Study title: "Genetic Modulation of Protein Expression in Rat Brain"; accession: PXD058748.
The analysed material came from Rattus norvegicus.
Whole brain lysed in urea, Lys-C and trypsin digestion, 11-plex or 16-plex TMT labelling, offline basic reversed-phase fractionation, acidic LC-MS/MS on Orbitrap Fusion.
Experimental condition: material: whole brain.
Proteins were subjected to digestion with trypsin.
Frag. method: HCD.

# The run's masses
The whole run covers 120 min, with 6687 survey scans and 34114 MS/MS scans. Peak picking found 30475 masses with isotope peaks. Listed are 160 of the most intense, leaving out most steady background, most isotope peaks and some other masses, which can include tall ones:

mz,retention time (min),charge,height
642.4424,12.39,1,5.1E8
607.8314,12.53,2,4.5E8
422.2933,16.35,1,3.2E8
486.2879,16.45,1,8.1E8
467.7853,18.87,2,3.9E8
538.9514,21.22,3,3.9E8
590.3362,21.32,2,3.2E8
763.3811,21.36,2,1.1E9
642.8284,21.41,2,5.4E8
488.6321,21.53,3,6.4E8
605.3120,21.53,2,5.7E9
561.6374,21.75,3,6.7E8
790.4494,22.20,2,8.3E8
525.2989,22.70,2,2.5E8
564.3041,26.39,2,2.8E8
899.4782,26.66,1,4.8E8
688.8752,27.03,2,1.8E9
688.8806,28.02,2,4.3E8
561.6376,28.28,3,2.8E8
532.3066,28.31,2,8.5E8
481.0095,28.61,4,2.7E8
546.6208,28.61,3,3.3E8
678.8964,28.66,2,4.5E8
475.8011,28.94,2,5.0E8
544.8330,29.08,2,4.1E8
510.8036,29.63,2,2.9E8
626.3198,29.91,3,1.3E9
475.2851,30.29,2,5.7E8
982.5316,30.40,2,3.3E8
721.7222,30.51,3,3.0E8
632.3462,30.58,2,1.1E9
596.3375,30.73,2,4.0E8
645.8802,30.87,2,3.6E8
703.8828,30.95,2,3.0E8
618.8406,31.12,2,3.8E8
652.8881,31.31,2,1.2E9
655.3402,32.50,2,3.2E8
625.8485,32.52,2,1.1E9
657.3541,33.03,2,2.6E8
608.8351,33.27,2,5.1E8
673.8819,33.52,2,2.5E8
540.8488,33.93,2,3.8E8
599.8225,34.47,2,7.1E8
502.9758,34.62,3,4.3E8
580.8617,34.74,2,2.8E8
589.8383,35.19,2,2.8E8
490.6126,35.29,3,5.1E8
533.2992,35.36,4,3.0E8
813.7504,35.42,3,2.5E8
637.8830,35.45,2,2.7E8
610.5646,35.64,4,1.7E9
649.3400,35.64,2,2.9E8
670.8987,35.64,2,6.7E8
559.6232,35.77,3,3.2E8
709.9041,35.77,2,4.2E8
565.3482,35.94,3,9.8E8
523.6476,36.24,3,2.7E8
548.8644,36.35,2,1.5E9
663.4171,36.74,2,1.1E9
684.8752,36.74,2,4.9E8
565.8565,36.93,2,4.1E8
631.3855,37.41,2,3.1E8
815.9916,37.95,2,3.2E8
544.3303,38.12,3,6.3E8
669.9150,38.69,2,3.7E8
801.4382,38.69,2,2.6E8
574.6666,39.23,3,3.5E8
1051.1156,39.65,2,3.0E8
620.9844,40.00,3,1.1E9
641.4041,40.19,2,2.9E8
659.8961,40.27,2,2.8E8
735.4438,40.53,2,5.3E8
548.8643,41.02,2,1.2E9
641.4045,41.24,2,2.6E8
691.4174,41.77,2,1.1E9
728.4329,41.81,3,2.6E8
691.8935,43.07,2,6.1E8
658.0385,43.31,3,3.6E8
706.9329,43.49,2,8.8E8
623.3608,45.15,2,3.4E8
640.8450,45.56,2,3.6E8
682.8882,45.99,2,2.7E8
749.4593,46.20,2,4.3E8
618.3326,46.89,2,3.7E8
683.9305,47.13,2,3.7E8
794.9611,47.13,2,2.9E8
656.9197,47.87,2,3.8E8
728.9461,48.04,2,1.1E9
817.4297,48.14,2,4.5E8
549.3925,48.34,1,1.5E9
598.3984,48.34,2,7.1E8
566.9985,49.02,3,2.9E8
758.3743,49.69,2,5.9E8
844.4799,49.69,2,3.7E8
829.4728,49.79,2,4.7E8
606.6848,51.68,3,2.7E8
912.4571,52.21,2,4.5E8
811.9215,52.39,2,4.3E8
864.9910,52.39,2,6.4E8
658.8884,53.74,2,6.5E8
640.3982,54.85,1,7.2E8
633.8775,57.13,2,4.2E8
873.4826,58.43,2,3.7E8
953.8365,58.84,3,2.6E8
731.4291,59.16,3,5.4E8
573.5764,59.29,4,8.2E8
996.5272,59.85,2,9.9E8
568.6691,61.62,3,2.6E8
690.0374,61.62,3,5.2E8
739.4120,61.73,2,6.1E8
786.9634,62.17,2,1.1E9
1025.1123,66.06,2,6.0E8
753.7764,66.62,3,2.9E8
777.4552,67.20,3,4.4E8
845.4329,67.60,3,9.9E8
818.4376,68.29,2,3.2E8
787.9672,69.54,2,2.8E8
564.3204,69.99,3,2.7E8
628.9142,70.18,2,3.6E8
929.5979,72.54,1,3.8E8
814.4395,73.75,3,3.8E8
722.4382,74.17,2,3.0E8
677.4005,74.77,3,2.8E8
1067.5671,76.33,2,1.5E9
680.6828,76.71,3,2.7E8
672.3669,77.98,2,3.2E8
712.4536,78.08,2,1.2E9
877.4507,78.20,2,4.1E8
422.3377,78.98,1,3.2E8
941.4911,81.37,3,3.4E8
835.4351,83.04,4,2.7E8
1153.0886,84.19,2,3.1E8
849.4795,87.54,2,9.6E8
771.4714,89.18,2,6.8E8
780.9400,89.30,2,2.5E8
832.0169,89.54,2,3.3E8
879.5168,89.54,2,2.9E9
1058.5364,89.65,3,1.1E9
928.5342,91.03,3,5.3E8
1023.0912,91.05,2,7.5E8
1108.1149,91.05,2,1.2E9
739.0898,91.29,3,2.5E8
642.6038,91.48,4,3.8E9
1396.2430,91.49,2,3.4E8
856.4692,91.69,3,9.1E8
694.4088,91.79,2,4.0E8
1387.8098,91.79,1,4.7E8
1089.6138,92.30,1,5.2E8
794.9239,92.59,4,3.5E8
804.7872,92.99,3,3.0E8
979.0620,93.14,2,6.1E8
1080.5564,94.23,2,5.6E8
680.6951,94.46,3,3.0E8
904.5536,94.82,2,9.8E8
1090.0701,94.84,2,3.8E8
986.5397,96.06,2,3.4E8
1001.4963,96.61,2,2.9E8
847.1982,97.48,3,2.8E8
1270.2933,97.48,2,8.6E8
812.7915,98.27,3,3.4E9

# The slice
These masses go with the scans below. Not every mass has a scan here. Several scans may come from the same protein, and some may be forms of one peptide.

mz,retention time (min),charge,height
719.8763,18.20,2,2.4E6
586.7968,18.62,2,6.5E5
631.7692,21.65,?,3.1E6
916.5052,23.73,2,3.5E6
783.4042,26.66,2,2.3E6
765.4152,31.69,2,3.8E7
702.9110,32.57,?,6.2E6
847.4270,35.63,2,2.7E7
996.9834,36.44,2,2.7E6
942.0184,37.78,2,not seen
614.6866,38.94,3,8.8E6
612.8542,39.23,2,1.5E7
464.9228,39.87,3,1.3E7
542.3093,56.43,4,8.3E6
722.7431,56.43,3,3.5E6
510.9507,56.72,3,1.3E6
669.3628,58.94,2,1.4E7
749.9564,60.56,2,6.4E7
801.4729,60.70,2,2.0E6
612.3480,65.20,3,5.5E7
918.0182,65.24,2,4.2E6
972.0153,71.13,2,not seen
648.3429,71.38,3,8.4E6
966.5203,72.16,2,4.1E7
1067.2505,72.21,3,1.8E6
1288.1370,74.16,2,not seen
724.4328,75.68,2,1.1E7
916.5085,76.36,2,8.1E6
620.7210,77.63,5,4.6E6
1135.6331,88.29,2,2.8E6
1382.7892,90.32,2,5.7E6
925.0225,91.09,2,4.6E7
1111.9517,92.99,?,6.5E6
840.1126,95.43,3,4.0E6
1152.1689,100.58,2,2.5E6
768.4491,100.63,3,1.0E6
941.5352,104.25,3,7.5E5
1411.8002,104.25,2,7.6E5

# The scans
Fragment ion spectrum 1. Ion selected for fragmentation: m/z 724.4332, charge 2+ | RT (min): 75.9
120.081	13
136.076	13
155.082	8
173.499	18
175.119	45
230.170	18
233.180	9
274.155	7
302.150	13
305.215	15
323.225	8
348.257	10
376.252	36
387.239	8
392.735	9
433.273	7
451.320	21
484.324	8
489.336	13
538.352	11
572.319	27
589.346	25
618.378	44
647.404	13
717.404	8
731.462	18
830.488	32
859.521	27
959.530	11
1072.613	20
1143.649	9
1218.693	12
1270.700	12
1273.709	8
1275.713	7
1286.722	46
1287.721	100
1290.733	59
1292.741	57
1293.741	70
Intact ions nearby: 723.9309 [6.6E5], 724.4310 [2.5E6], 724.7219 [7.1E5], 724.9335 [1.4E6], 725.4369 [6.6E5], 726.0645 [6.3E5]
Ions assigned: 175.119 [y1]; 618.378 [b3]; 376.252 [b1]; 830.488 [y7]; 859.521 [b5]; 572.319 [y5-NH3]; 589.346 [y5]; 1072.613 [y9]; 731.462 [b4]; 305.215 [cleaved tag]; 302.150 [int PGF]; 489.336 [b2]; 120.081 [F immonium]; 959.530 [y8]; 348.257 [a1]; 717.404 [y6]
Possible identities:
  [+304.2071]-ALEIQPGFIR, near certain
From: PEX5-related protein (Pex5l, Q925N3)

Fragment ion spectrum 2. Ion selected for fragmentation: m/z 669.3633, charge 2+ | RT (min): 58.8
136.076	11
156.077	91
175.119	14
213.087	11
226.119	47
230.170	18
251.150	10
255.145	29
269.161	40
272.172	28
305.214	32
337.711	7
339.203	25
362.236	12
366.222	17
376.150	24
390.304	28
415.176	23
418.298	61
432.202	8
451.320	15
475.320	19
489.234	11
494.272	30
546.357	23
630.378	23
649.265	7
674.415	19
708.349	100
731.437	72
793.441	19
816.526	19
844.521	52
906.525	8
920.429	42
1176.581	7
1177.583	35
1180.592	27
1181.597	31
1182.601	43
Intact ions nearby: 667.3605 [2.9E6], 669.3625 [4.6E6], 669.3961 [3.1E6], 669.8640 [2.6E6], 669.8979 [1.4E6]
Ions assigned: 708.349 [y5]; 418.298 [b1]; 920.429 [y7]; 305.214 [cleaved tag]; 255.145 [y2-NH3]; 390.304 [a1]; 272.172 [y2]; 376.150 [int PDY]; 630.378 [b3]; 415.176 [y3-NH3]; 793.441 [b4]; 175.119 [y1]; 489.234 [int PDYI]; 136.076 [Y immonium]; 432.202 [y3]; 906.525 [b5]; 649.265 [int PDYIC[+57.0215]]
Possible identities:
  [+304.2071]-LPDYIC[+57.0215]PR, near certain
From: RING-type E3 ubiquitin transferase (Rnf126, A0ABZ3NNE8)

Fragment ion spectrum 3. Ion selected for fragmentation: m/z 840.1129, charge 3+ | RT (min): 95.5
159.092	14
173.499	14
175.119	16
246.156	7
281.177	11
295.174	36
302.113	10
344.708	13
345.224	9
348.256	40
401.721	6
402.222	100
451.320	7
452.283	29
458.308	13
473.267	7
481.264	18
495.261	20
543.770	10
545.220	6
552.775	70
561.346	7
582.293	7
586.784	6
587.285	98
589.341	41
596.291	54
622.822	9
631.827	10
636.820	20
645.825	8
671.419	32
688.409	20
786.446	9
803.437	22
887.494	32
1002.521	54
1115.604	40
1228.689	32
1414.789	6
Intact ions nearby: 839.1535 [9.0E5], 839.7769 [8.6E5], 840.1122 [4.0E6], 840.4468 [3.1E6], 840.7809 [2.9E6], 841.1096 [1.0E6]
Ions assigned: 402.222 [b4 2+]; 587.285 [b7-H2O 2+]; 552.775 [b6 2+]; 1002.521 [y9]; 596.291 [b7 2+]; 589.341 [b2]; 1115.604 [y10]; 295.174 [b2 2+]; 671.419 [y6]; 887.494 [y8]; 1228.689 [y11]; 452.283 [b1]; 803.437 [b4]; 688.409 [b3]; 495.261 [b5 2+]; 636.820 [b8-H2O 2+]; 175.119 [y1]; 159.092 [W immonium]; 344.708 [b3 2+]; 458.308 [y4]; 543.770 [b6-H2O 2+]; 302.113 [int DW]; 345.224 [y3]; 786.446 [y7]; 645.825 [b8 2+]; 246.156 [y2]; 561.346 [a2]; 1414.789 [y13]
Possible identities:
  [+304.2071]-FHVDWDSVLIDTDNVIVAR, near certain
From: Inactive dipeptidyl peptidase 10 (Dpp10, Q6Q629)

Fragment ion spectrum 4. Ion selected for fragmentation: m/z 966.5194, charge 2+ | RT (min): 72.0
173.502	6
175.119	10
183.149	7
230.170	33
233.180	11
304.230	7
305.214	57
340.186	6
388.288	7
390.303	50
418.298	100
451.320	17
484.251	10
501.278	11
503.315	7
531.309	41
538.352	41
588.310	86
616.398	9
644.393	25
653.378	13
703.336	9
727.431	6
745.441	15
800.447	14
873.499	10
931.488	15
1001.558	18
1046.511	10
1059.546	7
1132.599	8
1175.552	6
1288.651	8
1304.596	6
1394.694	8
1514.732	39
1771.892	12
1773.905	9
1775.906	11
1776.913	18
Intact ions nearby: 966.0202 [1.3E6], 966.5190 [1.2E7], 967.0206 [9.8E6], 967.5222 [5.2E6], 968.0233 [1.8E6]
Ions assigned: 418.298 [b1]; 588.310 [y5]; 305.214 [cleaved tag]; 390.303 [a1]; 1514.732 [y13]; 501.278 [y4]; 1046.511 [y9]; 484.251 [y4-NH3]; 175.119 [y1]; 703.336 [y6]; 340.186 [int PIE]; 1175.552 [y10]; 1304.596 [y11]
Possible identities:
  [+304.2071]-LPIEETLEDSPQTR, near certain
From: Adaptor protein, phosphotyrosine interacting with PH domain and leucine zipper 1 (Appl1, A0ABK0M7T7)

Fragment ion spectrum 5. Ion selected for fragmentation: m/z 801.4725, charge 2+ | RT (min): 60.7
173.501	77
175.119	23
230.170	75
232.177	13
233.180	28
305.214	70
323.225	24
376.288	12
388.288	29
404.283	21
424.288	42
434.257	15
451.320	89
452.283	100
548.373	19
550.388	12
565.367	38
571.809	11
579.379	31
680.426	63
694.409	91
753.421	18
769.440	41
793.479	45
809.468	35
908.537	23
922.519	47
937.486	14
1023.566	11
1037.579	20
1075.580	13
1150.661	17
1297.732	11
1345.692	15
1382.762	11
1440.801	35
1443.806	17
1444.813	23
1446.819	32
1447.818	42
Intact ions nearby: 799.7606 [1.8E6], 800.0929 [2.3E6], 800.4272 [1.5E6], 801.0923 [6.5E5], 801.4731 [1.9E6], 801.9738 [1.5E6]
Ions assigned: 452.283 [b1]; 694.409 [b3]; 451.320 [y1]; 305.214 [cleaved tag]; 680.426 [y3]; 922.519 [b5]; 793.479 [b4]; 424.288 [a1]; 565.367 [b2]; 809.468 [y4]; 579.379 [y2]; 908.537 [y5]; 1037.579 [y6]; 1150.661 [y7]; 1023.566 [b6]
Possible identities:
  [+304.2071]-FIEVETQK[+304.2071], likely
  [+304.2071]-FLEVETQK[+304.2071], long shot
Mass alone cannot separate the I and L versions.
From: Mitochondrial import inner membrane translocase subunit Tim8 A (Timm8a, Q9WVA1)

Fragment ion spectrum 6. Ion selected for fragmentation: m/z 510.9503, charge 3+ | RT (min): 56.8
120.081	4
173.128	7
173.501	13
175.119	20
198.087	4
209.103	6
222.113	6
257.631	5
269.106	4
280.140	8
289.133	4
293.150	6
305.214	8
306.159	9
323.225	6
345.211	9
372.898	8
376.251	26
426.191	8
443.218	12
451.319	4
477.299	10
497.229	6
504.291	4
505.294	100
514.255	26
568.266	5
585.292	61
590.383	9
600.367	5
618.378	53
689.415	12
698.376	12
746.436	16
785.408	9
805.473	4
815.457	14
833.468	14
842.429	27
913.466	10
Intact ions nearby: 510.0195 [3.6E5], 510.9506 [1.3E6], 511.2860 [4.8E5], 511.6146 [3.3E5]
Ions assigned: 505.294 [b2]; 585.292 [y5]; 618.378 [b3]; 842.429 [y8]; 376.251 [b1]; 514.255 [y4]; 175.119 [y1]; 746.436 [b5]; 815.457 [b6-H2O]; 833.468 [b6]; 443.218 [y3]; 698.376 [y6]; 689.415 [b4]; 477.299 [a2]; 913.466 [y9]; 306.159 [y2]; 785.408 [y7]; 590.383 [a3]; 426.191 [y3-NH3]; 305.214 [cleaved tag]; 280.140 [int AAH]; 222.113 [y3 2+]; 293.150 [y5 2+]; 209.103 [int AH]; 497.229 [y4-NH3]; 257.631 [y4 2+]; 568.266 [y5-NH3]; 600.367 [b3-H2O]; 269.106 [int HM]; 805.473 [a6]; 289.133 [y2-NH3]
Possible identities:
  [+304.2071]-AEIAGSIAAHMR, near certain
From: Similar to SCO cytochrome oxidase deficient homolog 1 (Yeast) (Predicted) (Sco1, A6HFH6)

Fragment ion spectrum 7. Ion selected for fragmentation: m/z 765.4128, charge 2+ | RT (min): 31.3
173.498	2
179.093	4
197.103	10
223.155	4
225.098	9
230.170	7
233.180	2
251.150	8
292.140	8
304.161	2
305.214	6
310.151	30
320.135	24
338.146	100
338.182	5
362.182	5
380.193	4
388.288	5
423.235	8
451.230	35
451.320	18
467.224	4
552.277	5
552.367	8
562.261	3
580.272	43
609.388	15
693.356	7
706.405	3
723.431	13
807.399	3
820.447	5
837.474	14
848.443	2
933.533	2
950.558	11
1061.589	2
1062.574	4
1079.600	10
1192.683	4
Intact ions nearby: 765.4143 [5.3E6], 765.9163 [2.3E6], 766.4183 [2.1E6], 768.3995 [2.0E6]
Ions assigned: 338.146 [b3]; 580.272 [b5]; 451.230 [b4]; 310.151 [a3]; 320.135 [b3-H2O]; 451.320 [y1]; 609.388 [y3]; 837.474 [y5]; 723.431 [y4]; 950.558 [y6]; 197.103 [int SH-CO]; 1079.600 [y7]; 225.098 [int SH]; 423.235 [a4]; 251.150 [int HL]; 552.367 [y2]; 693.356 [b6]; 305.214 [cleaved tag]; 338.182 [int SHL]; 820.447 [y5-NH3]; 362.182 [int HLE-H2O]; 552.277 [a5]; 467.224 [int SHLE]; 223.155 [int HL-CO]; 380.193 [int HLE]; 1062.574 [y7-NH3]; 1192.683 [y8]; 807.399 [b7]; 562.261 [b5-H2O]; 706.405 [y4-NH3]; 933.533 [y6-NH3]; 1061.589 [y7-H2O]
Possible identities:
  [+42.0106]-ASHLELNNGTK[+304.2071], near certain
From: Aldo-keto reductase family 1 member B1 (Akr1b1, P07943)

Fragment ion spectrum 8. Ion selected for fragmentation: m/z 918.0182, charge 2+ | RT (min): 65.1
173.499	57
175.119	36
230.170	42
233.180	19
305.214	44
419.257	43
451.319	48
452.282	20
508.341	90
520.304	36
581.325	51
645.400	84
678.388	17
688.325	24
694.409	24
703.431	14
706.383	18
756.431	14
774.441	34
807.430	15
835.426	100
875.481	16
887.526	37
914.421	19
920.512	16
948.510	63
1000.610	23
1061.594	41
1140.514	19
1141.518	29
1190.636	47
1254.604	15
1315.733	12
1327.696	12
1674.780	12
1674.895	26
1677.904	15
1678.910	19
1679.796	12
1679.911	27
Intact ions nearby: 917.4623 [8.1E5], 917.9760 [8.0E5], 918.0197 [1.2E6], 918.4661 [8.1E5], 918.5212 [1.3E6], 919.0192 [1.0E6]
Ions assigned: 835.426 [b4]; 508.341 [y2]; 645.400 [y3]; 948.510 [b5]; 451.319 [y1]; 1190.636 [b7]; 305.214 [cleaved tag]; 419.257 [b1]; 1061.594 [b6]; 887.526 [y5]; 520.304 [b2]; 774.441 [y4]; 1000.610 [y6]; 706.383 [b3]; 678.388 [a3]; 920.512 [a5]; 807.430 [a4]; 756.431 [y4-H2O]; 1327.696 [b8]; 1315.733 [y8]
Possible identities:
  [+304.2071]-NTWEILEHGK[+304.2071], near certain
From: Thiosulfate sulfurtransferase like domain containing 3 (Tstd3, A0ABK0LHM8)

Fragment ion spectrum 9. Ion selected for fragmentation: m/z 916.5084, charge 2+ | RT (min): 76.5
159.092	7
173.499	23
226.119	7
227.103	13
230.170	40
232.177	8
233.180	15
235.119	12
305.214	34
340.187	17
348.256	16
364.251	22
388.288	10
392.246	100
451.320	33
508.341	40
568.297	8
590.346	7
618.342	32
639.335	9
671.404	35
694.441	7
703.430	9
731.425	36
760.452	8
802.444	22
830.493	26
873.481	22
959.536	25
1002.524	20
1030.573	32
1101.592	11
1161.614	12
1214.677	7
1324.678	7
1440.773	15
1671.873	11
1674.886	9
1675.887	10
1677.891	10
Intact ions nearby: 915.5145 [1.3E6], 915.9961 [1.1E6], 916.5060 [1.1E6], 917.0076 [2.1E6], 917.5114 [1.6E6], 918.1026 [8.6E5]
Ions assigned: 392.246 [b1]; 508.341 [y2]; 731.425 [b4]; 671.404 [y3]; 305.214 [cleaved tag]; 451.320 [y1]; 618.342 [b3]; 1030.573 [b7]; 830.493 [b5]; 959.536 [b6]; 364.251 [a1]; 802.444 [y4]; 873.481 [y5]; 1002.524 [y6]; 340.187 [int PEL]; 1440.773 [y10]; 227.103 [int PE]; 1161.614 [b8]; 1101.592 [y7]; 639.335 [int PELVEA]; 703.430 [a4]; 568.297 [int PELVE]; 1214.677 [y8]; 1324.678 [b9]; 590.346 [a3]
Possible identities:
  [+304.2071]-SPELVEAMYGK[+304.2071], near certain
From: Ataxin-10 (Atxn10, Q9ER24)

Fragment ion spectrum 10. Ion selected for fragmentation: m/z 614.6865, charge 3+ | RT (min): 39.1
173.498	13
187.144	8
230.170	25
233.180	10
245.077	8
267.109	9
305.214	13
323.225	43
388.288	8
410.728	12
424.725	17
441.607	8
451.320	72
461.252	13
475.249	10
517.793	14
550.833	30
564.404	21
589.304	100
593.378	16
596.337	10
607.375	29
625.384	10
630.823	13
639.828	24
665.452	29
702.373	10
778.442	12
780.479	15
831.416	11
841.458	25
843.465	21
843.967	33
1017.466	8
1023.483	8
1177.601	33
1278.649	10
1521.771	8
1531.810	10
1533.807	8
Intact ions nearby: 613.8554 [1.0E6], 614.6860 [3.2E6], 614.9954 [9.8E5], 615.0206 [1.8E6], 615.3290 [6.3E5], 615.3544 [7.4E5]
Ions assigned: 589.304 [b7 2+]; 451.320 [y1]; 1177.601 [b7]; 665.452 [y3]; 639.828 [b8 2+]; 564.404 [y2]; 424.725 [b4 2+]; 780.479 [y4]; 630.823 [b8-H2O 2+]; 461.252 [y9 3+]; 305.214 [cleaved tag]; 831.416 [b4-NH3]; 702.373 [b3-NH3]; 1278.649 [b8]; 475.249 [b5 2+]
Possible identities:
  [+304.2071]-REEETLDTIK[+304.2071], near certain
From: RNA helicase (Ddx19b, A0A8I6GAE6)

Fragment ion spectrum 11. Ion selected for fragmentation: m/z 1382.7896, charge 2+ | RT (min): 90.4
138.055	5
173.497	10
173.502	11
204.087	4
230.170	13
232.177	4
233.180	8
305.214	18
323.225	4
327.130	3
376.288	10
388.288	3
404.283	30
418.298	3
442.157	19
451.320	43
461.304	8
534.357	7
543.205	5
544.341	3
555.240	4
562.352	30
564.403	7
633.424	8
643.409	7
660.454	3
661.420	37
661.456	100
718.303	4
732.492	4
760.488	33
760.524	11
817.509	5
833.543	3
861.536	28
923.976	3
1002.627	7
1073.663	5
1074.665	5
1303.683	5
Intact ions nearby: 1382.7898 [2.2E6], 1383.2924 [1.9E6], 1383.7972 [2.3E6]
Ions assigned: 661.456 [y3]; 451.320 [y1]; 661.420 [b4]; 760.488 [b5]; 404.283 [b1]; 562.352 [b3]; 861.536 [b6]; 442.157 [int PDND]; 305.214 [cleaved tag]; 760.524 [y4]; 376.288 [a1]; 633.424 [a4]; 461.304 [b2]; 643.409 [b4-H2O]; 564.403 [y2]; 1002.627 [y7]; 534.357 [a3]; 1074.665 [y8 isotope]; 1073.663 [y8]; 718.303 [int PDNDIY]; 555.240 [int PDNDI]; 732.492 [a5]; 544.341 [b3-H2O]; 833.543 [a6]; 327.130 [int PDN]
Possible identities:
  [+304.2071]-VGTVVTPDNDIYIAGGQVPLK[+304.2071], near certain
From: Kelch repeat and BTB (POZ) domain containing 2 (Predicted), isoform CRA_a (Kbtbd2, A6K117)

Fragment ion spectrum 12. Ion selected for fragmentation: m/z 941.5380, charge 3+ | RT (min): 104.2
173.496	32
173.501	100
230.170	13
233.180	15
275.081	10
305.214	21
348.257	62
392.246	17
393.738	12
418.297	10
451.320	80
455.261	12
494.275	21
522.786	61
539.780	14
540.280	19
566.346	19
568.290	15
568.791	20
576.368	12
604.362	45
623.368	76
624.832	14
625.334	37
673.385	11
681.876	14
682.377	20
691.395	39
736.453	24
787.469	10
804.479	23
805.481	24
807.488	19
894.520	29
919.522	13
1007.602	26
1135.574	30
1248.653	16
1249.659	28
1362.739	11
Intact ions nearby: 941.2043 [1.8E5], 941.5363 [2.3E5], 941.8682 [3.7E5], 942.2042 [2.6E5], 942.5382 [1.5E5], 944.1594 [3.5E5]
Ions assigned: 451.320 [y1]; 623.368 [y3]; 604.362 [b3]; 691.395 [b4]; 1135.574 [b8]; 894.520 [y6]; 1007.602 [y7]; 736.453 [y4]; 804.479 [b5]; 305.214 [cleaved tag]; 566.346 [y2]; 807.488 [y5]; 1248.653 [b9]; 576.368 [a3]; 673.385 [b4-H2O]; 275.081 [int NC[+57.0215]]
Possible identities:
  [+304.2071]-EGISINC[+57.0215]GLLALGNVISALGDK[+304.2071], near certain
From: Kinesin-like protein KIF21A (Kif21a, D3ZCG2)

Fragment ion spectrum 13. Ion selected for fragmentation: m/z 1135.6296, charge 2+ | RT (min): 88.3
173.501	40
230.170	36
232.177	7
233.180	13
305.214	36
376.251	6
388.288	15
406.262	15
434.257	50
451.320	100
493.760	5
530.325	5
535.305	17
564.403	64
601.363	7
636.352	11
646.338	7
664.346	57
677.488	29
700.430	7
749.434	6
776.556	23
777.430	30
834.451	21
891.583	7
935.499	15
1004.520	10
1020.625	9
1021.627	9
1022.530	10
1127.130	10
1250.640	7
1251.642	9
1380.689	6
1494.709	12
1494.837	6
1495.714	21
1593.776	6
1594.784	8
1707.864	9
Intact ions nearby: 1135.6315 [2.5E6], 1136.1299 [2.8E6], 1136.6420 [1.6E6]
Ions assigned: 451.320 [y1]; 564.403 [y2]; 664.346 [b3]; 434.257 [b1]; 305.214 [cleaved tag]; 777.430 [b4]; 677.488 [y3]; 776.556 [y4]; 834.451 [b5]; 1495.714 [b11 isotope]; 535.305 [b2]; 406.262 [a1]; 935.499 [b6]; 1494.709 [b11]; 636.352 [a3]; 1022.530 [b7]; 1004.520 [b7-H2O]; 1127.130 [parent-NH3 2+]; 1021.627 [y6 isotope]; 1020.625 [y6]; 1251.642 [b9 isotope]; 1594.784 [b12 isotope]; 1250.640 [b9]; 891.583 [y5]; 646.338 [b3-H2O]; 749.434 [a4]; 1593.776 [b12]
Possible identities:
  [+304.2071]-ETELGTSLDEDVILK[+304.2071], near certain
From: Protein 4.1 (Epb41, A6ISR5)

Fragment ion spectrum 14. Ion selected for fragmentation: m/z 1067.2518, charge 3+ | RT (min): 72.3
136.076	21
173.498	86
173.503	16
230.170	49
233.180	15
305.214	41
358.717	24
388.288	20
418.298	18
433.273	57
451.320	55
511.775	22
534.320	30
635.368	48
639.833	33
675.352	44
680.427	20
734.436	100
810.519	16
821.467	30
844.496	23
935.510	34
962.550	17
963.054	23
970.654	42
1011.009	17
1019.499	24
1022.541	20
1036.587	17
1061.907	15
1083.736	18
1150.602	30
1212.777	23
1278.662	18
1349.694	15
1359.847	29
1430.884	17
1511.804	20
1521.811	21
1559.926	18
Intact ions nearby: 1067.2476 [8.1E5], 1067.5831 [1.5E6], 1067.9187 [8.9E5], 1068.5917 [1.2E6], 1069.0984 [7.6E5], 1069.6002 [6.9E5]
Ions assigned: 734.436 [b4]; 433.273 [b1]; 451.320 [y1]; 635.368 [b3]; 970.654 [y3]; 305.214 [cleaved tag]; 935.510 [b6]; 821.467 [b5]; 534.320 [b2]; 1150.602 [b8]; 1359.847 [y6]; 1212.777 [y5]; 844.496 [y9 2+]; 136.076 [Y immonium]; 680.427 [y6 2+]; 1022.541 [b7]; 1083.736 [y4]; 1278.662 [b9]; 1559.926 [y8]; 1430.884 [y7]; 1349.694 [b10]
Possible identities:
  [+304.2071]-QTTVSNSQQAYQEAFEISK[+304.2071]K[+304.2071], near certain
From: 14-3-3 protein beta/alpha (Ywhab, P35213)

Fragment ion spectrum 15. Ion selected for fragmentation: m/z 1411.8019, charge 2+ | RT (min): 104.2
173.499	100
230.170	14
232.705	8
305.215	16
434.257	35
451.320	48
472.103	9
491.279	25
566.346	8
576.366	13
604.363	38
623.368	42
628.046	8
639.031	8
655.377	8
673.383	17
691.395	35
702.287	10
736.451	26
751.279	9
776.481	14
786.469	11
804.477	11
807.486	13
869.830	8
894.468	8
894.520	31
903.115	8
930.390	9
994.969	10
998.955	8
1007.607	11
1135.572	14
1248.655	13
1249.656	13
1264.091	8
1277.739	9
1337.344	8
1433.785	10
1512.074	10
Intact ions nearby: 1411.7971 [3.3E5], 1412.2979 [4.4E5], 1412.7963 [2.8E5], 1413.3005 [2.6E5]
Same neutral mass as scan 12, in a different charge state and at about the same time. Shared peaks include scan 12's b9, y1, y2, y3, y4, y5, y6 and y7.
Ions assigned: 451.320 [y1]; 623.368 [y3]; 604.363 [b3]; 434.257 [b1]; 691.395 [b4]; 894.520 [y6]; 736.451 [y4]; 491.279 [b2]; 673.383 [b4-H2O]; 305.215 [cleaved tag]; 1135.572 [b8]; 776.481 [a5]; 576.366 [a3]; 1249.656 [b9 isotope]; 1248.655 [b9]; 807.486 [y5]; 786.469 [b5-H2O]; 804.477 [b5]; 1007.607 [y7]; 1277.739 [y10]; 566.346 [y2]
Possible identities:
  [+304.2071]-EGISINC[+57.0215]GLLALGNVISALGDK[+304.2071], near certain
From: Kinesin-like protein KIF21A (Kif21a, D3ZCG2)

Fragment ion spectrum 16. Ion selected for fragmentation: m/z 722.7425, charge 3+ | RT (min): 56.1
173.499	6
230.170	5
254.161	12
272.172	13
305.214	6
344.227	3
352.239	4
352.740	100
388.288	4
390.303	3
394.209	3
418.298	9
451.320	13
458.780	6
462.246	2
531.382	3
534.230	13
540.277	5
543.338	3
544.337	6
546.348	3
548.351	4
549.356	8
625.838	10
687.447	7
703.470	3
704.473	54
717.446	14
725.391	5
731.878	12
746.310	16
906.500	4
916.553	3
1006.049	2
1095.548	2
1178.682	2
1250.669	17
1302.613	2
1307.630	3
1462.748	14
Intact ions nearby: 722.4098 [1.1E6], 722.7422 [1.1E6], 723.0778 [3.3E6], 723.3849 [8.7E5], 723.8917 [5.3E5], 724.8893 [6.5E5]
Ions assigned: 352.740 [y3 2+]; 704.473 [y3]; 1250.669 [b8]; 1462.748 [b10]; 717.446 [b4]; 534.230 [int DFRD]; 451.320 [y1]; 254.161 [int PR]; 731.878 [b10 2+]; 625.838 [b8 2+]; 418.298 [b1]; 687.447 [y3-NH3]; 305.214 [cleaved tag]; 458.780 [y5 2+]; 725.391 [y9 2+]; 916.553 [y5]; 531.382 [b2]; 344.227 [y3-NH3 2+]; 390.303 [a1]
Possible identities:
  [+304.2071]-LIADFRDDPDPRK[+304.2071], near certain
From: Aspartate aminotransferase, cytoplasmic (Got1, P13221)

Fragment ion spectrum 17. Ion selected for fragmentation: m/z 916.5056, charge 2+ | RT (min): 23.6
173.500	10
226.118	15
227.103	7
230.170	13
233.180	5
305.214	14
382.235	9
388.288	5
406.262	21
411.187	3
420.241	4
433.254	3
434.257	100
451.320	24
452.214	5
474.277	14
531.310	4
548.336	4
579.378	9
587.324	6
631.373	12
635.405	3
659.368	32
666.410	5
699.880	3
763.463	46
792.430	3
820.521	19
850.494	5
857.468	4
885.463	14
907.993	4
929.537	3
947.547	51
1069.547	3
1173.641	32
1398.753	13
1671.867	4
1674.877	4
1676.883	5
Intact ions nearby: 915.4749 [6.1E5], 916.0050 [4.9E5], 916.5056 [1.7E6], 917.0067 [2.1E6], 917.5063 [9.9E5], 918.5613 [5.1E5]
Ions assigned: 434.257 [b1]; 947.547 [y6]; 763.463 [y4]; 1173.641 [y8]; 659.368 [b3]; 451.320 [y1]; 406.262 [a1]; 226.118 [int PQ]; 305.214 [cleaved tag]; 474.277 [y6 2+]; 885.463 [b5]; 1398.753 [y10]; 631.373 [a3]; 579.378 [y2]; 227.103 [int PE]; 587.324 [y8 2+]; 452.214 [int PQPE]; 850.494 [y5]; 666.410 [y3]; 531.310 [b2]; 857.468 [a5]; 907.993 [parent-NH3 2+]; 1069.547 [b7]; 699.880 [y10 2+]; 929.537 [y6-H2O]; 411.187 [int PEPS]
Possible identities:
  [+304.2071]-EPQPEPSPSQK[+304.2071], near certain
From: Potassium voltage-gated channel subfamily KQT member 2 (Kcnq2, O88943)

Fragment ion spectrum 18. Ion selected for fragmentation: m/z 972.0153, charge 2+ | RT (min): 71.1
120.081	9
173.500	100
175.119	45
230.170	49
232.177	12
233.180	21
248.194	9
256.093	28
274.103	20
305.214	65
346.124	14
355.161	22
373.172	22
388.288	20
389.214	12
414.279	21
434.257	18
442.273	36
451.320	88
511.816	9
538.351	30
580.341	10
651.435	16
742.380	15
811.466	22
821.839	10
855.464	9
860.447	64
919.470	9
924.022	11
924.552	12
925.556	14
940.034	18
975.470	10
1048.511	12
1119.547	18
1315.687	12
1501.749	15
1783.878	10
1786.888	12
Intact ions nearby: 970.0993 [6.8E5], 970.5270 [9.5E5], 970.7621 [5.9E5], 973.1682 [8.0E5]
Ions assigned: 305.214 [cleaved tag]; 860.447 [y8]; 175.119 [y1]; 442.273 [b1]; 414.279 [a1]; 742.380 [b4]; 1501.749 [y14]; 389.214 [y3]; 1315.687 [y12]; 975.470 [y9]; 855.464 [b5]
Possible identities:
  [+304.2071]-HGENIIDTLGAEVDR, near certain
From: Proton-coupled zinc antiporter SLC30A9, mitochondrial (Slc30a9, A0A8I5ZUD8)

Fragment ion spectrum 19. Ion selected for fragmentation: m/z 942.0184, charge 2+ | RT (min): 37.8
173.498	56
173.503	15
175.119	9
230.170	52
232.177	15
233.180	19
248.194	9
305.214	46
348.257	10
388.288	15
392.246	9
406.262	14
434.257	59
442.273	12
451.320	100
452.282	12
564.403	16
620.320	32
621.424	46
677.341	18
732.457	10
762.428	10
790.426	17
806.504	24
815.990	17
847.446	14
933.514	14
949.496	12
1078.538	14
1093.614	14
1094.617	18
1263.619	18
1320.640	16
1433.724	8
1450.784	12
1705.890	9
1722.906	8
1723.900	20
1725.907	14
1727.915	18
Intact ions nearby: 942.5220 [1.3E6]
Ions assigned: 451.320 [y1]; 434.257 [b1]; 621.424 [y3]; 305.214 [cleaved tag]; 620.320 [b3]; 806.504 [y5]; 677.341 [b4]; 1094.617 [y8 isotope]; 790.426 [b5]; 564.403 [y2]; 847.446 [b6]; 1093.614 [y8]; 933.514 [parent-NH3 2+]; 406.262 [a1]; 732.457 [y4-NH3]; 762.428 [a5]
Possible identities:
  [+304.2071]-EGEGLGTEGQGIK[+304.2071], near certain
From: SURP and G-patch domain-containing protein 1 (Sugp1, Q68FU8)

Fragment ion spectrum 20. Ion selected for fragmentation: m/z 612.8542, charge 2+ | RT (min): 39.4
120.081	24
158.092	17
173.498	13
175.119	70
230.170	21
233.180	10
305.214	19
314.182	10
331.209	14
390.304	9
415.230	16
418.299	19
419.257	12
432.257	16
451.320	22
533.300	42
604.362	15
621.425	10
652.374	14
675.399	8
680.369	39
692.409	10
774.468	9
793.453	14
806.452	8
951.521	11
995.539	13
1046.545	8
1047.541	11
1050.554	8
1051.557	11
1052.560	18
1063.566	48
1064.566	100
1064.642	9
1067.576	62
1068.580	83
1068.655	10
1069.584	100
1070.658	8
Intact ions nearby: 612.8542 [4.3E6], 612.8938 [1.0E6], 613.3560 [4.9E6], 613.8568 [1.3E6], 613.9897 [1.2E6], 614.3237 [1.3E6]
Ions assigned: 175.119 [y1]; 533.300 [b2]; 680.369 [b3]; 120.081 [F immonium]; 305.214 [cleaved tag]; 158.092 [y1-NH3]; 432.257 [y4]; 415.230 [y4-NH3]; 331.209 [y3]; 652.374 [a3]; 793.453 [b4]; 419.257 [b1]; 951.521 [b6]; 314.182 [y3-NH3]; 692.409 [y6]; 806.452 [y7]
Possible identities:
  [+304.2071]-NNFITGVR, near certain
From: Proton-coupled zinc antiporter SLC30A9, mitochondrial (Slc30a9, A0A8I5ZUD8)

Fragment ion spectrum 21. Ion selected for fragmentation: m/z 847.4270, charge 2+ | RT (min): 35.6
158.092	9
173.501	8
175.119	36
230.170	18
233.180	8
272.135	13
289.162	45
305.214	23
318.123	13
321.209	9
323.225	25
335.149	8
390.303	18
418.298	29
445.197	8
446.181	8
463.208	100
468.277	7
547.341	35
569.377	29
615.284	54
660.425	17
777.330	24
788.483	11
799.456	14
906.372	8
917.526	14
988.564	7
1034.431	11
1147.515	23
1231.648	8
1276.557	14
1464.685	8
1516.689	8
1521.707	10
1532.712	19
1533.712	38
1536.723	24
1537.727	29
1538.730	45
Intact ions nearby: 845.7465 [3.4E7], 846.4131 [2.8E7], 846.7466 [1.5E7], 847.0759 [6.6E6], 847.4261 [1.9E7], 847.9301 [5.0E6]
Ions assigned: 463.208 [y3]; 175.119 [y1]; 547.341 [b2]; 418.298 [b1]; 777.330 [y6]; 1147.515 [y9]; 305.214 [cleaved tag]; 390.303 [a1]; 660.425 [b3]; 1276.557 [y10]; 917.526 [b5]; 318.123 [y2-NH3]; 788.483 [b4]; 1034.431 [y8]; 158.092 [y1-NH3]; 446.181 [y3-NH3]; 445.197 [y3-H2O]; 335.149 [y2]; 1231.648 [b8]; 906.372 [y7]; 988.564 [b6]
Possible identities:
  [+304.2071]-LELQEAQDQC[+57.0215]R, near certain
From: a variant or close relative of CAP-Gly domain-containing linker protein 2 (Clip2, O55156)

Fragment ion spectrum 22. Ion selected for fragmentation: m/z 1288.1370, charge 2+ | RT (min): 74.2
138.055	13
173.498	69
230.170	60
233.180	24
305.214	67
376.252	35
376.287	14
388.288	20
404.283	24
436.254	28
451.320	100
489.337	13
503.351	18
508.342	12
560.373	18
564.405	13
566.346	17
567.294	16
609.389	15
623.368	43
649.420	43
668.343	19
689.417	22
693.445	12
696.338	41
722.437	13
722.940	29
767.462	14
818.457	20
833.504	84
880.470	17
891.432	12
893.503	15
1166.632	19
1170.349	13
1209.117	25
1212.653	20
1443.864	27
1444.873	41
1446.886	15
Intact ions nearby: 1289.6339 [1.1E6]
Ions assigned: 451.320 [y1]; 833.504 [y5]; 305.214 [cleaved tag]; 623.368 [y3]; 696.338 [b3]; 436.254 [b1]; 668.343 [a3]; 566.346 [y2]; 567.294 [b2]
Possible identities:
  [+304.2071]-MMEYGTTM[+15.9949]VSYQPLGDK[+304.2071], very likely
From: Glutamate decarboxylase 2 (Gad2, Q05683)

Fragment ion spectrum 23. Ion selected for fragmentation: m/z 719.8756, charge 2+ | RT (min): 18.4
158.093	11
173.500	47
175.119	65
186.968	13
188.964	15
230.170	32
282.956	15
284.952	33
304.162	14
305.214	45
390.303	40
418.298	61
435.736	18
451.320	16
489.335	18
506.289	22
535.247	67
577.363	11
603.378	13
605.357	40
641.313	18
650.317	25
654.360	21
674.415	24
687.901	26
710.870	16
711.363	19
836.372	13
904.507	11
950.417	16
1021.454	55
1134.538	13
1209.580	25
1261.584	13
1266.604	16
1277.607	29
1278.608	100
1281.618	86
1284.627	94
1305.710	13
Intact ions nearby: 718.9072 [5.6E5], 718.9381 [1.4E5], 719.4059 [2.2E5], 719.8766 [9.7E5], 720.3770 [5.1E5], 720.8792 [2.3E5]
Ions assigned: 535.247 [y5]; 175.119 [y1]; 418.298 [b1]; 1021.454 [y10]; 305.214 [cleaved tag]; 390.303 [a1]; 674.415 [b4]; 711.363 [parent-NH3 2+]; 489.335 [b2]; 950.417 [y9]; 710.870 [parent-H2O 2+]; 304.162 [y2]; 603.378 [b3]; 836.372 [y8]; 158.093 [y1-NH3]; 904.507 [b6]
Possible identities:
  [+304.2071]-IANATEGSSER, near certain
From: Poly(rC) binding protein 3 (Pcbp3, A0ABK0LBV7)

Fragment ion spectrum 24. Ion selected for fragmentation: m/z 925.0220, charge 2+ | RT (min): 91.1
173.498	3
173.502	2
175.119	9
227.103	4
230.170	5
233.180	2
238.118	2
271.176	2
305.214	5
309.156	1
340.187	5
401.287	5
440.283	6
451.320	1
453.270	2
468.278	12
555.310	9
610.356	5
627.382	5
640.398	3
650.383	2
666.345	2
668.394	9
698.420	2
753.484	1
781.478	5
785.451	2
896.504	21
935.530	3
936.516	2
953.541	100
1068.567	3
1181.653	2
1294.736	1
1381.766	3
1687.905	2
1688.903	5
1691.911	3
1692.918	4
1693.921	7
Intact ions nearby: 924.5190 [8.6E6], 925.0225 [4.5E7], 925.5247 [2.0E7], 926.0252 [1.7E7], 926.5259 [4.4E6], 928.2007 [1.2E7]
Ions assigned: 953.541 [y9]; 896.504 [b5]; 468.278 [b1]; 175.119 [y1]; 668.394 [b3]; 555.310 [b2]; 440.283 [a1]; 781.478 [b4]; 401.287 [y3]; 340.187 [int PEL]; 305.214 [cleaved tag]; 610.356 [y5-NH3]; 627.382 [y5]; 227.103 [int PE]; 935.530 [y9-H2O]; 1381.766 [y13]; 1068.567 [y10]; 640.398 [a3]; 1181.653 [y11]; 936.516 [y9-NH3]; 453.270 [int PELL]; 698.420 [y6]; 650.383 [b3-H2O]; 271.176 [y2-NH3]; 785.451 [y7]; 753.484 [a4]; 1294.736 [y12]
Possible identities:
  [+304.2071]-YSLIDPASAPELLR, near certain
From: CAP-Gly domain-containing linker protein 2 (Clip2, O55156)

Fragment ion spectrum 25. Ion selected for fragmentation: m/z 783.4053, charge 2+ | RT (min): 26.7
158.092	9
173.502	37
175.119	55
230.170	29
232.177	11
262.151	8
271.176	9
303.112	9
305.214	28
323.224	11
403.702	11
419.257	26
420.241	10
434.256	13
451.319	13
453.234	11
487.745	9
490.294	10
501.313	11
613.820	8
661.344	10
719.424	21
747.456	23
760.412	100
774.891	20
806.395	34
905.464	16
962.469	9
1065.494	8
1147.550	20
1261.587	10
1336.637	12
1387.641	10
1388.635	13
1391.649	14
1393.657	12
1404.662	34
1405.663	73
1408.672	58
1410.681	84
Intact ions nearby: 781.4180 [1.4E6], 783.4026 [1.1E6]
Ions assigned: 760.412 [y7]; 175.119 [y1]; 806.395 [b5]; 305.214 [cleaved tag]; 419.257 [b1]; 1147.550 [y11]; 774.891 [parent-NH3 2+]; 905.464 [b6]; 501.313 [y5]; 661.344 [y6]; 1261.587 [b10-NH3]; 490.294 [b2]; 158.092 [y1-NH3]; 303.112 [int C[+57.0215]AA]; 962.469 [y9]; 271.176 [y2-NH3]; 1065.494 [b7]
Possible identities:
  [+304.2071]-NANSDVC[+57.0215]AAALR, near certain
From: Proline-, glutamic acid- and leucine-rich protein 1 (Pelp1, A0A0G2JSQ9)

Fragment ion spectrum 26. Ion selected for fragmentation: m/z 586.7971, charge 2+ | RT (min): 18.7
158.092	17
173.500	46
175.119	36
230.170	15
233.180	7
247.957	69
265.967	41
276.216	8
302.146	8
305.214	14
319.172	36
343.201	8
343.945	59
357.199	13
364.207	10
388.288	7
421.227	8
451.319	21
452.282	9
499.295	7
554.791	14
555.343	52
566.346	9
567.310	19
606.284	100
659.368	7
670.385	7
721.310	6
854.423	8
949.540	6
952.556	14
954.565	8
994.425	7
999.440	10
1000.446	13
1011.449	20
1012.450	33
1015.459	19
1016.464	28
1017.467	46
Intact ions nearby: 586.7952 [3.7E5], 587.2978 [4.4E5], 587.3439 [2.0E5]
Ions assigned: 606.284 [y6]; 319.172 [y3]; 175.119 [y1]; 567.310 [b2]; 158.092 [y1-NH3]; 305.214 [cleaved tag]; 452.282 [b1]; 854.423 [b5]; 302.146 [y3-NH3]; 721.310 [y7]
Possible identities:
  [+304.2071]-FDGTEGSR, very likely
From: La ribonucleoprotein 1, translational regulator (Larp1, A0A8I6GJC3)

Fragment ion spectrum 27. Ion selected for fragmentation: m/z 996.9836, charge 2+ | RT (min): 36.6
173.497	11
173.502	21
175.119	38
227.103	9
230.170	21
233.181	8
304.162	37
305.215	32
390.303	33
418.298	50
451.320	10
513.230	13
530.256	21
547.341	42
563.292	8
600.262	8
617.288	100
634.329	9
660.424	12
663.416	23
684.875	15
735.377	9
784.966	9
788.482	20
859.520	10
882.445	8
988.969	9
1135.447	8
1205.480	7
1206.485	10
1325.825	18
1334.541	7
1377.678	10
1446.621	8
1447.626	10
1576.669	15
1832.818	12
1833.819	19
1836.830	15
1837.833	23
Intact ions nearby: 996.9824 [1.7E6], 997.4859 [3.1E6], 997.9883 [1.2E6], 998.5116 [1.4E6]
Ions assigned: 617.288 [y5]; 418.298 [b1]; 547.341 [b2]; 175.119 [y1]; 304.162 [y2]; 390.303 [a1]; 305.215 [cleaved tag]; 530.256 [y4]; 788.482 [b4]; 513.230 [y4-NH3]; 660.424 [b3]; 1447.626 [y12 isotope]; 859.520 [b5]; 1206.485 [y10 isotope]; 227.103 [int PE]; 600.262 [y5-NH3]; 1446.621 [y12]; 1205.480 [y10]
Possible identities:
  [+304.2071]-IELQAC[+57.0215]NQDSPEER, near certain
From: Insulin receptor (Insr, P15127)

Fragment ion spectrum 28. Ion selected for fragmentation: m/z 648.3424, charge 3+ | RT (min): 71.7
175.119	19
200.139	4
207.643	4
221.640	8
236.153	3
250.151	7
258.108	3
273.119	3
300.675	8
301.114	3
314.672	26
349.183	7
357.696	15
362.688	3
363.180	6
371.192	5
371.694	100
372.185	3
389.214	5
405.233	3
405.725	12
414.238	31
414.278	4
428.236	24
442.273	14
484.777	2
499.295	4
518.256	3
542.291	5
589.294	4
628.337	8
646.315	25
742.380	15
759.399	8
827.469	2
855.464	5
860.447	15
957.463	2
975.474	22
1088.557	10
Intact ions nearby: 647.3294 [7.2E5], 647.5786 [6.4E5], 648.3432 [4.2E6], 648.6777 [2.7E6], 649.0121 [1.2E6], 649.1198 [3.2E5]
Same neutral mass as scan 18, at another charge. Shared peaks include that scan's b1, b4, b5, y1, y3, y8 and y9.
Ions assigned: 371.694 [b4 2+]; 314.672 [b3 2+]; 646.315 [y6]; 428.236 [b5 2+]; 975.474 [y9]; 175.119 [y1]; 742.380 [b4]; 860.447 [y8]; 442.273 [b1]; 1088.557 [y10]; 221.640 [b1 2+]; 628.337 [b3]; 759.399 [y7]; 250.151 [b2 2+]; 363.180 [b4-NH3 2+]; 389.214 [y3]; 542.291 [b7 2+]; 371.192 [int LGAE]; 855.464 [b5]; 414.278 [a1]; 499.295 [b2]; 589.294 [y5]; 362.688 [b4-H2O 2+]; 301.114 [int GEN]; 273.119 [y2-NH3]; 372.185 [y3-NH3]; 258.108 [int GAE]; 518.256 [y4]; 957.463 [y9-H2O]; 827.469 [a5]; 484.777 [b6 2+]
Possible identities:
  [+304.2071]-HGENIIDTLGAEVDR, near certain
From: Proton-coupled zinc antiporter SLC30A9, mitochondrial (Slc30a9, A0A8I5ZUD8)

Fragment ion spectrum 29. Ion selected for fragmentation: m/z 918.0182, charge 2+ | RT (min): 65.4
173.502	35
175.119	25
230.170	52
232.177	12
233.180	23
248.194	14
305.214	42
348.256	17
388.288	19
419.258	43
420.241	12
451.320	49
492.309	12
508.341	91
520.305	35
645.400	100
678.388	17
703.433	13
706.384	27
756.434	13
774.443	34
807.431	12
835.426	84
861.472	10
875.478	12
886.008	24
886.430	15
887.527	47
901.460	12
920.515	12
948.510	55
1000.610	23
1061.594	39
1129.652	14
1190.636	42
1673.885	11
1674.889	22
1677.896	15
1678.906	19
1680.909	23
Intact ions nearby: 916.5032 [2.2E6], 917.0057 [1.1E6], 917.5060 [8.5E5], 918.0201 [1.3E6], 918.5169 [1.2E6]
Same precursor as scan 8 and at about the same time. Shared peaks include that scan's b6, b7, y1, y2, y3, y4, y5 and y6.
Ions assigned: 645.400 [y3]; 508.341 [y2]; 835.426 [b4]; 948.510 [b5]; 451.320 [y1]; 887.527 [y5]; 419.258 [b1]; 1190.636 [b7]; 305.214 [cleaved tag]; 1061.594 [b6]; 520.305 [b2]; 774.443 [y4]; 706.384 [b3]; 1000.610 [y6]; 678.388 [a3]; 1129.652 [y7]; 756.434 [y4-H2O]; 492.309 [a2]; 920.515 [a5]; 807.431 [a4]
Possible identities:
  [+304.2071]-NTWEILEHGK[+304.2071], near certain
From: Thiosulfate sulfurtransferase like domain containing 3 (Tstd3, A0ABK0LHM8)

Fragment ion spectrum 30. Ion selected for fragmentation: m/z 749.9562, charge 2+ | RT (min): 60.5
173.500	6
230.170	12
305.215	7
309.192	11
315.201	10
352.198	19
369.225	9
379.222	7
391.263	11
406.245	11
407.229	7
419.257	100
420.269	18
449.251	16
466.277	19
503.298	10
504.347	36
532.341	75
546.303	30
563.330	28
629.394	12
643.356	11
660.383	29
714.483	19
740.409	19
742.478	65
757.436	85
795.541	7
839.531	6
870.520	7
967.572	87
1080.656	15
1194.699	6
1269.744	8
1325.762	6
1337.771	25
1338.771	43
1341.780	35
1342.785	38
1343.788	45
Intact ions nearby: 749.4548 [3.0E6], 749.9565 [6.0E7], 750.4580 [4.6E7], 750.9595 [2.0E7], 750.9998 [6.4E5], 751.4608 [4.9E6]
Ions assigned: 419.257 [b1]; 967.572 [y9]; 757.436 [y7]; 532.341 [b2]; 742.478 [b4]; 504.347 [a2]; 546.303 [y5-NH3]; 660.383 [y6]; 563.330 [y5]; 466.277 [y4]; 352.198 [y3-NH3]; 714.483 [a4]; 740.409 [y7-NH3]; 449.251 [y4-NH3]; 1080.656 [y10]; 629.394 [b3]; 391.263 [a1]; 643.356 [y6-NH3]; 369.225 [y3]; 870.520 [y8]; 379.222 [y7 2+]; 305.215 [cleaved tag]; 839.531 [b5]
Possible identities:
  [+304.2071]-NLPLPPPPPPR, near certain
From: Heterogeneous nuclear ribonucleoprotein K (Hnrnpk, P61980)

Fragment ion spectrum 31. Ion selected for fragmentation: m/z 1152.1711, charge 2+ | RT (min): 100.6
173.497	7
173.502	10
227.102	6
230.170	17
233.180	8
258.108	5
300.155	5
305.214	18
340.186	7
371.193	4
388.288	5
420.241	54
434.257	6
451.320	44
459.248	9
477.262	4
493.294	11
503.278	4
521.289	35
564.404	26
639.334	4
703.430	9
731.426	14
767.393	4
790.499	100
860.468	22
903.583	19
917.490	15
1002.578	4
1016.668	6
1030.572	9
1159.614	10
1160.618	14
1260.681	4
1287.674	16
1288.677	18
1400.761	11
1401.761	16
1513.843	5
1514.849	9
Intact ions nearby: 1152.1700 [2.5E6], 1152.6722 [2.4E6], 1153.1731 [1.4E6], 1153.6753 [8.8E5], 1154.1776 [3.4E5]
Ions assigned: 790.499 [y4]; 420.241 [b1]; 451.320 [y1]; 521.289 [b2]; 564.404 [y2]; 860.468 [b5]; 903.583 [y5]; 305.214 [cleaved tag]; 1288.677 [b9 isotope]; 1287.674 [b9]; 1401.761 [b10 isotope]; 917.490 [b6]; 731.426 [b4]; 1160.618 [b8 isotope]; 1400.761 [b10]; 493.294 [a2]; 1159.614 [b8]; 703.430 [a4]; 1030.572 [b7]; 340.186 [int PLE]; 1016.668 [y6]; 227.102 [int PE]; 300.155 [int LEG]; 258.108 [int EQ]; 1513.843 [b11]; 1002.578 [a7]; 639.334 [int PLEGLE]; 371.193 [int LEQ]; 503.278 [b2-H2O]
Possible identities:
  [+304.2071]-DTPLEGLEQLLPELK[+304.2071], near certain
From: Transmembrane protein 143 (Tmem143, D3ZSD8)

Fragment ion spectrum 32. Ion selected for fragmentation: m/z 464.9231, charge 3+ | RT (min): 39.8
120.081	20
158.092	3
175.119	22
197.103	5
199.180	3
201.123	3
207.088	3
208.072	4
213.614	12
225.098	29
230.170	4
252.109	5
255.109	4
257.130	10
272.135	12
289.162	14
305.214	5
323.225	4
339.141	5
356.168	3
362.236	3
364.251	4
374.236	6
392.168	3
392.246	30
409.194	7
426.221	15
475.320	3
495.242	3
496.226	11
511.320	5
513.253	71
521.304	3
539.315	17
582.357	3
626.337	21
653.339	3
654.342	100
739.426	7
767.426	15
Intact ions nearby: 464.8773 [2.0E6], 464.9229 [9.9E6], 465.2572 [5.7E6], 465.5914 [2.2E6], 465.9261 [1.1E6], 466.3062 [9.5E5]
Ions assigned: 654.342 [b3]; 513.253 [y4]; 392.246 [b1]; 225.098 [int SH]; 175.119 [y1]; 626.337 [y5]; 120.081 [F immonium]; 539.315 [b2]; 767.426 [b4]; 426.221 [y3]; 289.162 [y2]; 213.614 [y3 2+]; 272.135 [y2-NH3]; 496.226 [y4-NH3]; 257.130 [y4 2+]; 739.426 [y6]; 409.194 [y3-NH3]; 252.109 [int HN]; 305.214 [cleaved tag]; 339.141 [int SHN]; 511.320 [a2]; 197.103 [int SH-CO]; 364.251 [a1]; 207.088 [int SH-H2O]; 201.123 [int IS]; 495.242 [y4-H2O]; 158.092 [y1-NH3]; 521.304 [b2-H2O]
Possible identities:
  [+304.2071]-SFDLISHNR, near certain
From: Arf-GAP with SH3 domain, ANK repeat and PH domain-containing protein 1 (Asap1, Q1AAU6)

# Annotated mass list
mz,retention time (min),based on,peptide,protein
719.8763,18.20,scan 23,[+304.2071]-IANATEGSSER,Pcbp3
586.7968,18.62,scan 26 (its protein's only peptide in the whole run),[+304.2071]-FDGTEGSR,Larp1 (rests on one peptide)
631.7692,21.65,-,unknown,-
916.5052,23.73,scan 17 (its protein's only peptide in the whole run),[+304.2071]-EPQPEPSPSQK[+304.2071],Kcnq2 (rests on one peptide)
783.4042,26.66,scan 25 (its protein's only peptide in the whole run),[+304.2071]-NANSDVC[+57.0215]AAALR,Pelp1 (rests on one peptide)
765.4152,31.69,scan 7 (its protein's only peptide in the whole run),[+42.0106]-ASHLELNNGTK[+304.2071],Akr1b1 (rests on one peptide)
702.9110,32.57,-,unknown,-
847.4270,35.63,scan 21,[+304.2071]-LELQEAQDQC[+57.0215]R,a variant or close relative of Clip2
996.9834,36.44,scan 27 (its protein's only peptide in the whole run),[+304.2071]-IELQAC[+57.0215]NQDSPEER,Insr (rests on one peptide)
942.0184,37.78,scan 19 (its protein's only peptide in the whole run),[+304.2071]-EGEGLGTEGQGIK[+304.2071],Sugp1 (rests on one peptide)
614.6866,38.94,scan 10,[+304.2071]-REEETLDTIK[+304.2071],Ddx19b
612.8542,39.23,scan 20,[+304.2071]-NNFITGVR,Slc30a9
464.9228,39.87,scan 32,[+304.2071]-SFDLISHNR,Asap1
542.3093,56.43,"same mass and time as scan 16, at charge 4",[+304.2071]-LIADFRDDPDPRK[+304.2071],Got1
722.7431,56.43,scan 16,[+304.2071]-LIADFRDDPDPRK[+304.2071],Got1
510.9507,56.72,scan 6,[+304.2071]-AEIAGSIAAHMR,Sco1
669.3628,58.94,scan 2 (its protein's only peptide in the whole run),[+304.2071]-LPDYIC[+57.0215]PR,Rnf126 (rests on one peptide)
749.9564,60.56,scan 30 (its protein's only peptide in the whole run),[+304.2071]-NLPLPPPPPPR,Hnrnpk (rests on one peptide)
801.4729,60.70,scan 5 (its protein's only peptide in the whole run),[+304.2071]-FIEVETQK[+304.2071] (I or L uncertain),Timm8a (rests on one peptide)
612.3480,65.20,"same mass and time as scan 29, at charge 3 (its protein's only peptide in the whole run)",[+304.2071]-NTWEILEHGK[+304.2071],Tstd3 (rests on one peptide)
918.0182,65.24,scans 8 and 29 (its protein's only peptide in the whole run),[+304.2071]-NTWEILEHGK[+304.2071],Tstd3 (rests on one peptide)
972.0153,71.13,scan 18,[+304.2071]-HGENIIDTLGAEVDR,Slc30a9
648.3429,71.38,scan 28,[+304.2071]-HGENIIDTLGAEVDR,Slc30a9
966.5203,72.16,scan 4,[+304.2071]-LPIEETLEDSPQTR,Appl1
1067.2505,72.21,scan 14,[+304.2071]-QTTVSNSQQAYQEAFEISK[+304.2071]K[+304.2071],Ywhab
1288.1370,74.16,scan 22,[+304.2071]-MMEYGTTM[+15.9949]VSYQPLGDK[+304.2071],Gad2
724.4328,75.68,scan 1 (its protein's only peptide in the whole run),[+304.2071]-ALEIQPGFIR,Pex5l (rests on one peptide)
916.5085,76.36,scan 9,[+304.2071]-SPELVEAMYGK[+304.2071],Atxn10
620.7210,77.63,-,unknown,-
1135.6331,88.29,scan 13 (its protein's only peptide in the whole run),[+304.2071]-ETELGTSLDEDVILK[+304.2071],Epb41 (rests on one peptide)
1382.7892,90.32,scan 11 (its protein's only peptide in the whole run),[+304.2071]-VGTVVTPDNDIYIAGGQVPLK[+304.2071],Kbtbd2 (rests on one peptide)
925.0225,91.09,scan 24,[+304.2071]-YSLIDPASAPELLR,Clip2
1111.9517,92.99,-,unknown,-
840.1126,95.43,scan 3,[+304.2071]-FHVDWDSVLIDTDNVIVAR,Dpp10
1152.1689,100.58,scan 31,[+304.2071]-DTPLEGLEQLLPELK[+304.2071],Tmem143
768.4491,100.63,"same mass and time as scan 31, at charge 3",[+304.2071]-DTPLEGLEQLLPELK[+304.2071],Tmem143
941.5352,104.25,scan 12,[+304.2071]-EGISINC[+57.0215]GLLALGNVISALGDK[+304.2071],Kif21a
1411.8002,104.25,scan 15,[+304.2071]-EGISINC[+57.0215]GLLALGNVISALGDK[+304.2071],Kif21a

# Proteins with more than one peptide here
- Scans 18, 20 and 28: 2 peptides of Proton-coupled zinc antiporter SLC30A9, mitochondrial (Slc30a9, A0A8I5ZUD8). These scans cover residues 127-134 and 533-547 of its 567 residues.
- Scans 21 and 24: 2 peptides of CAP-Gly domain-containing linker protein 2 (Clip2, O55156) or of its close relatives.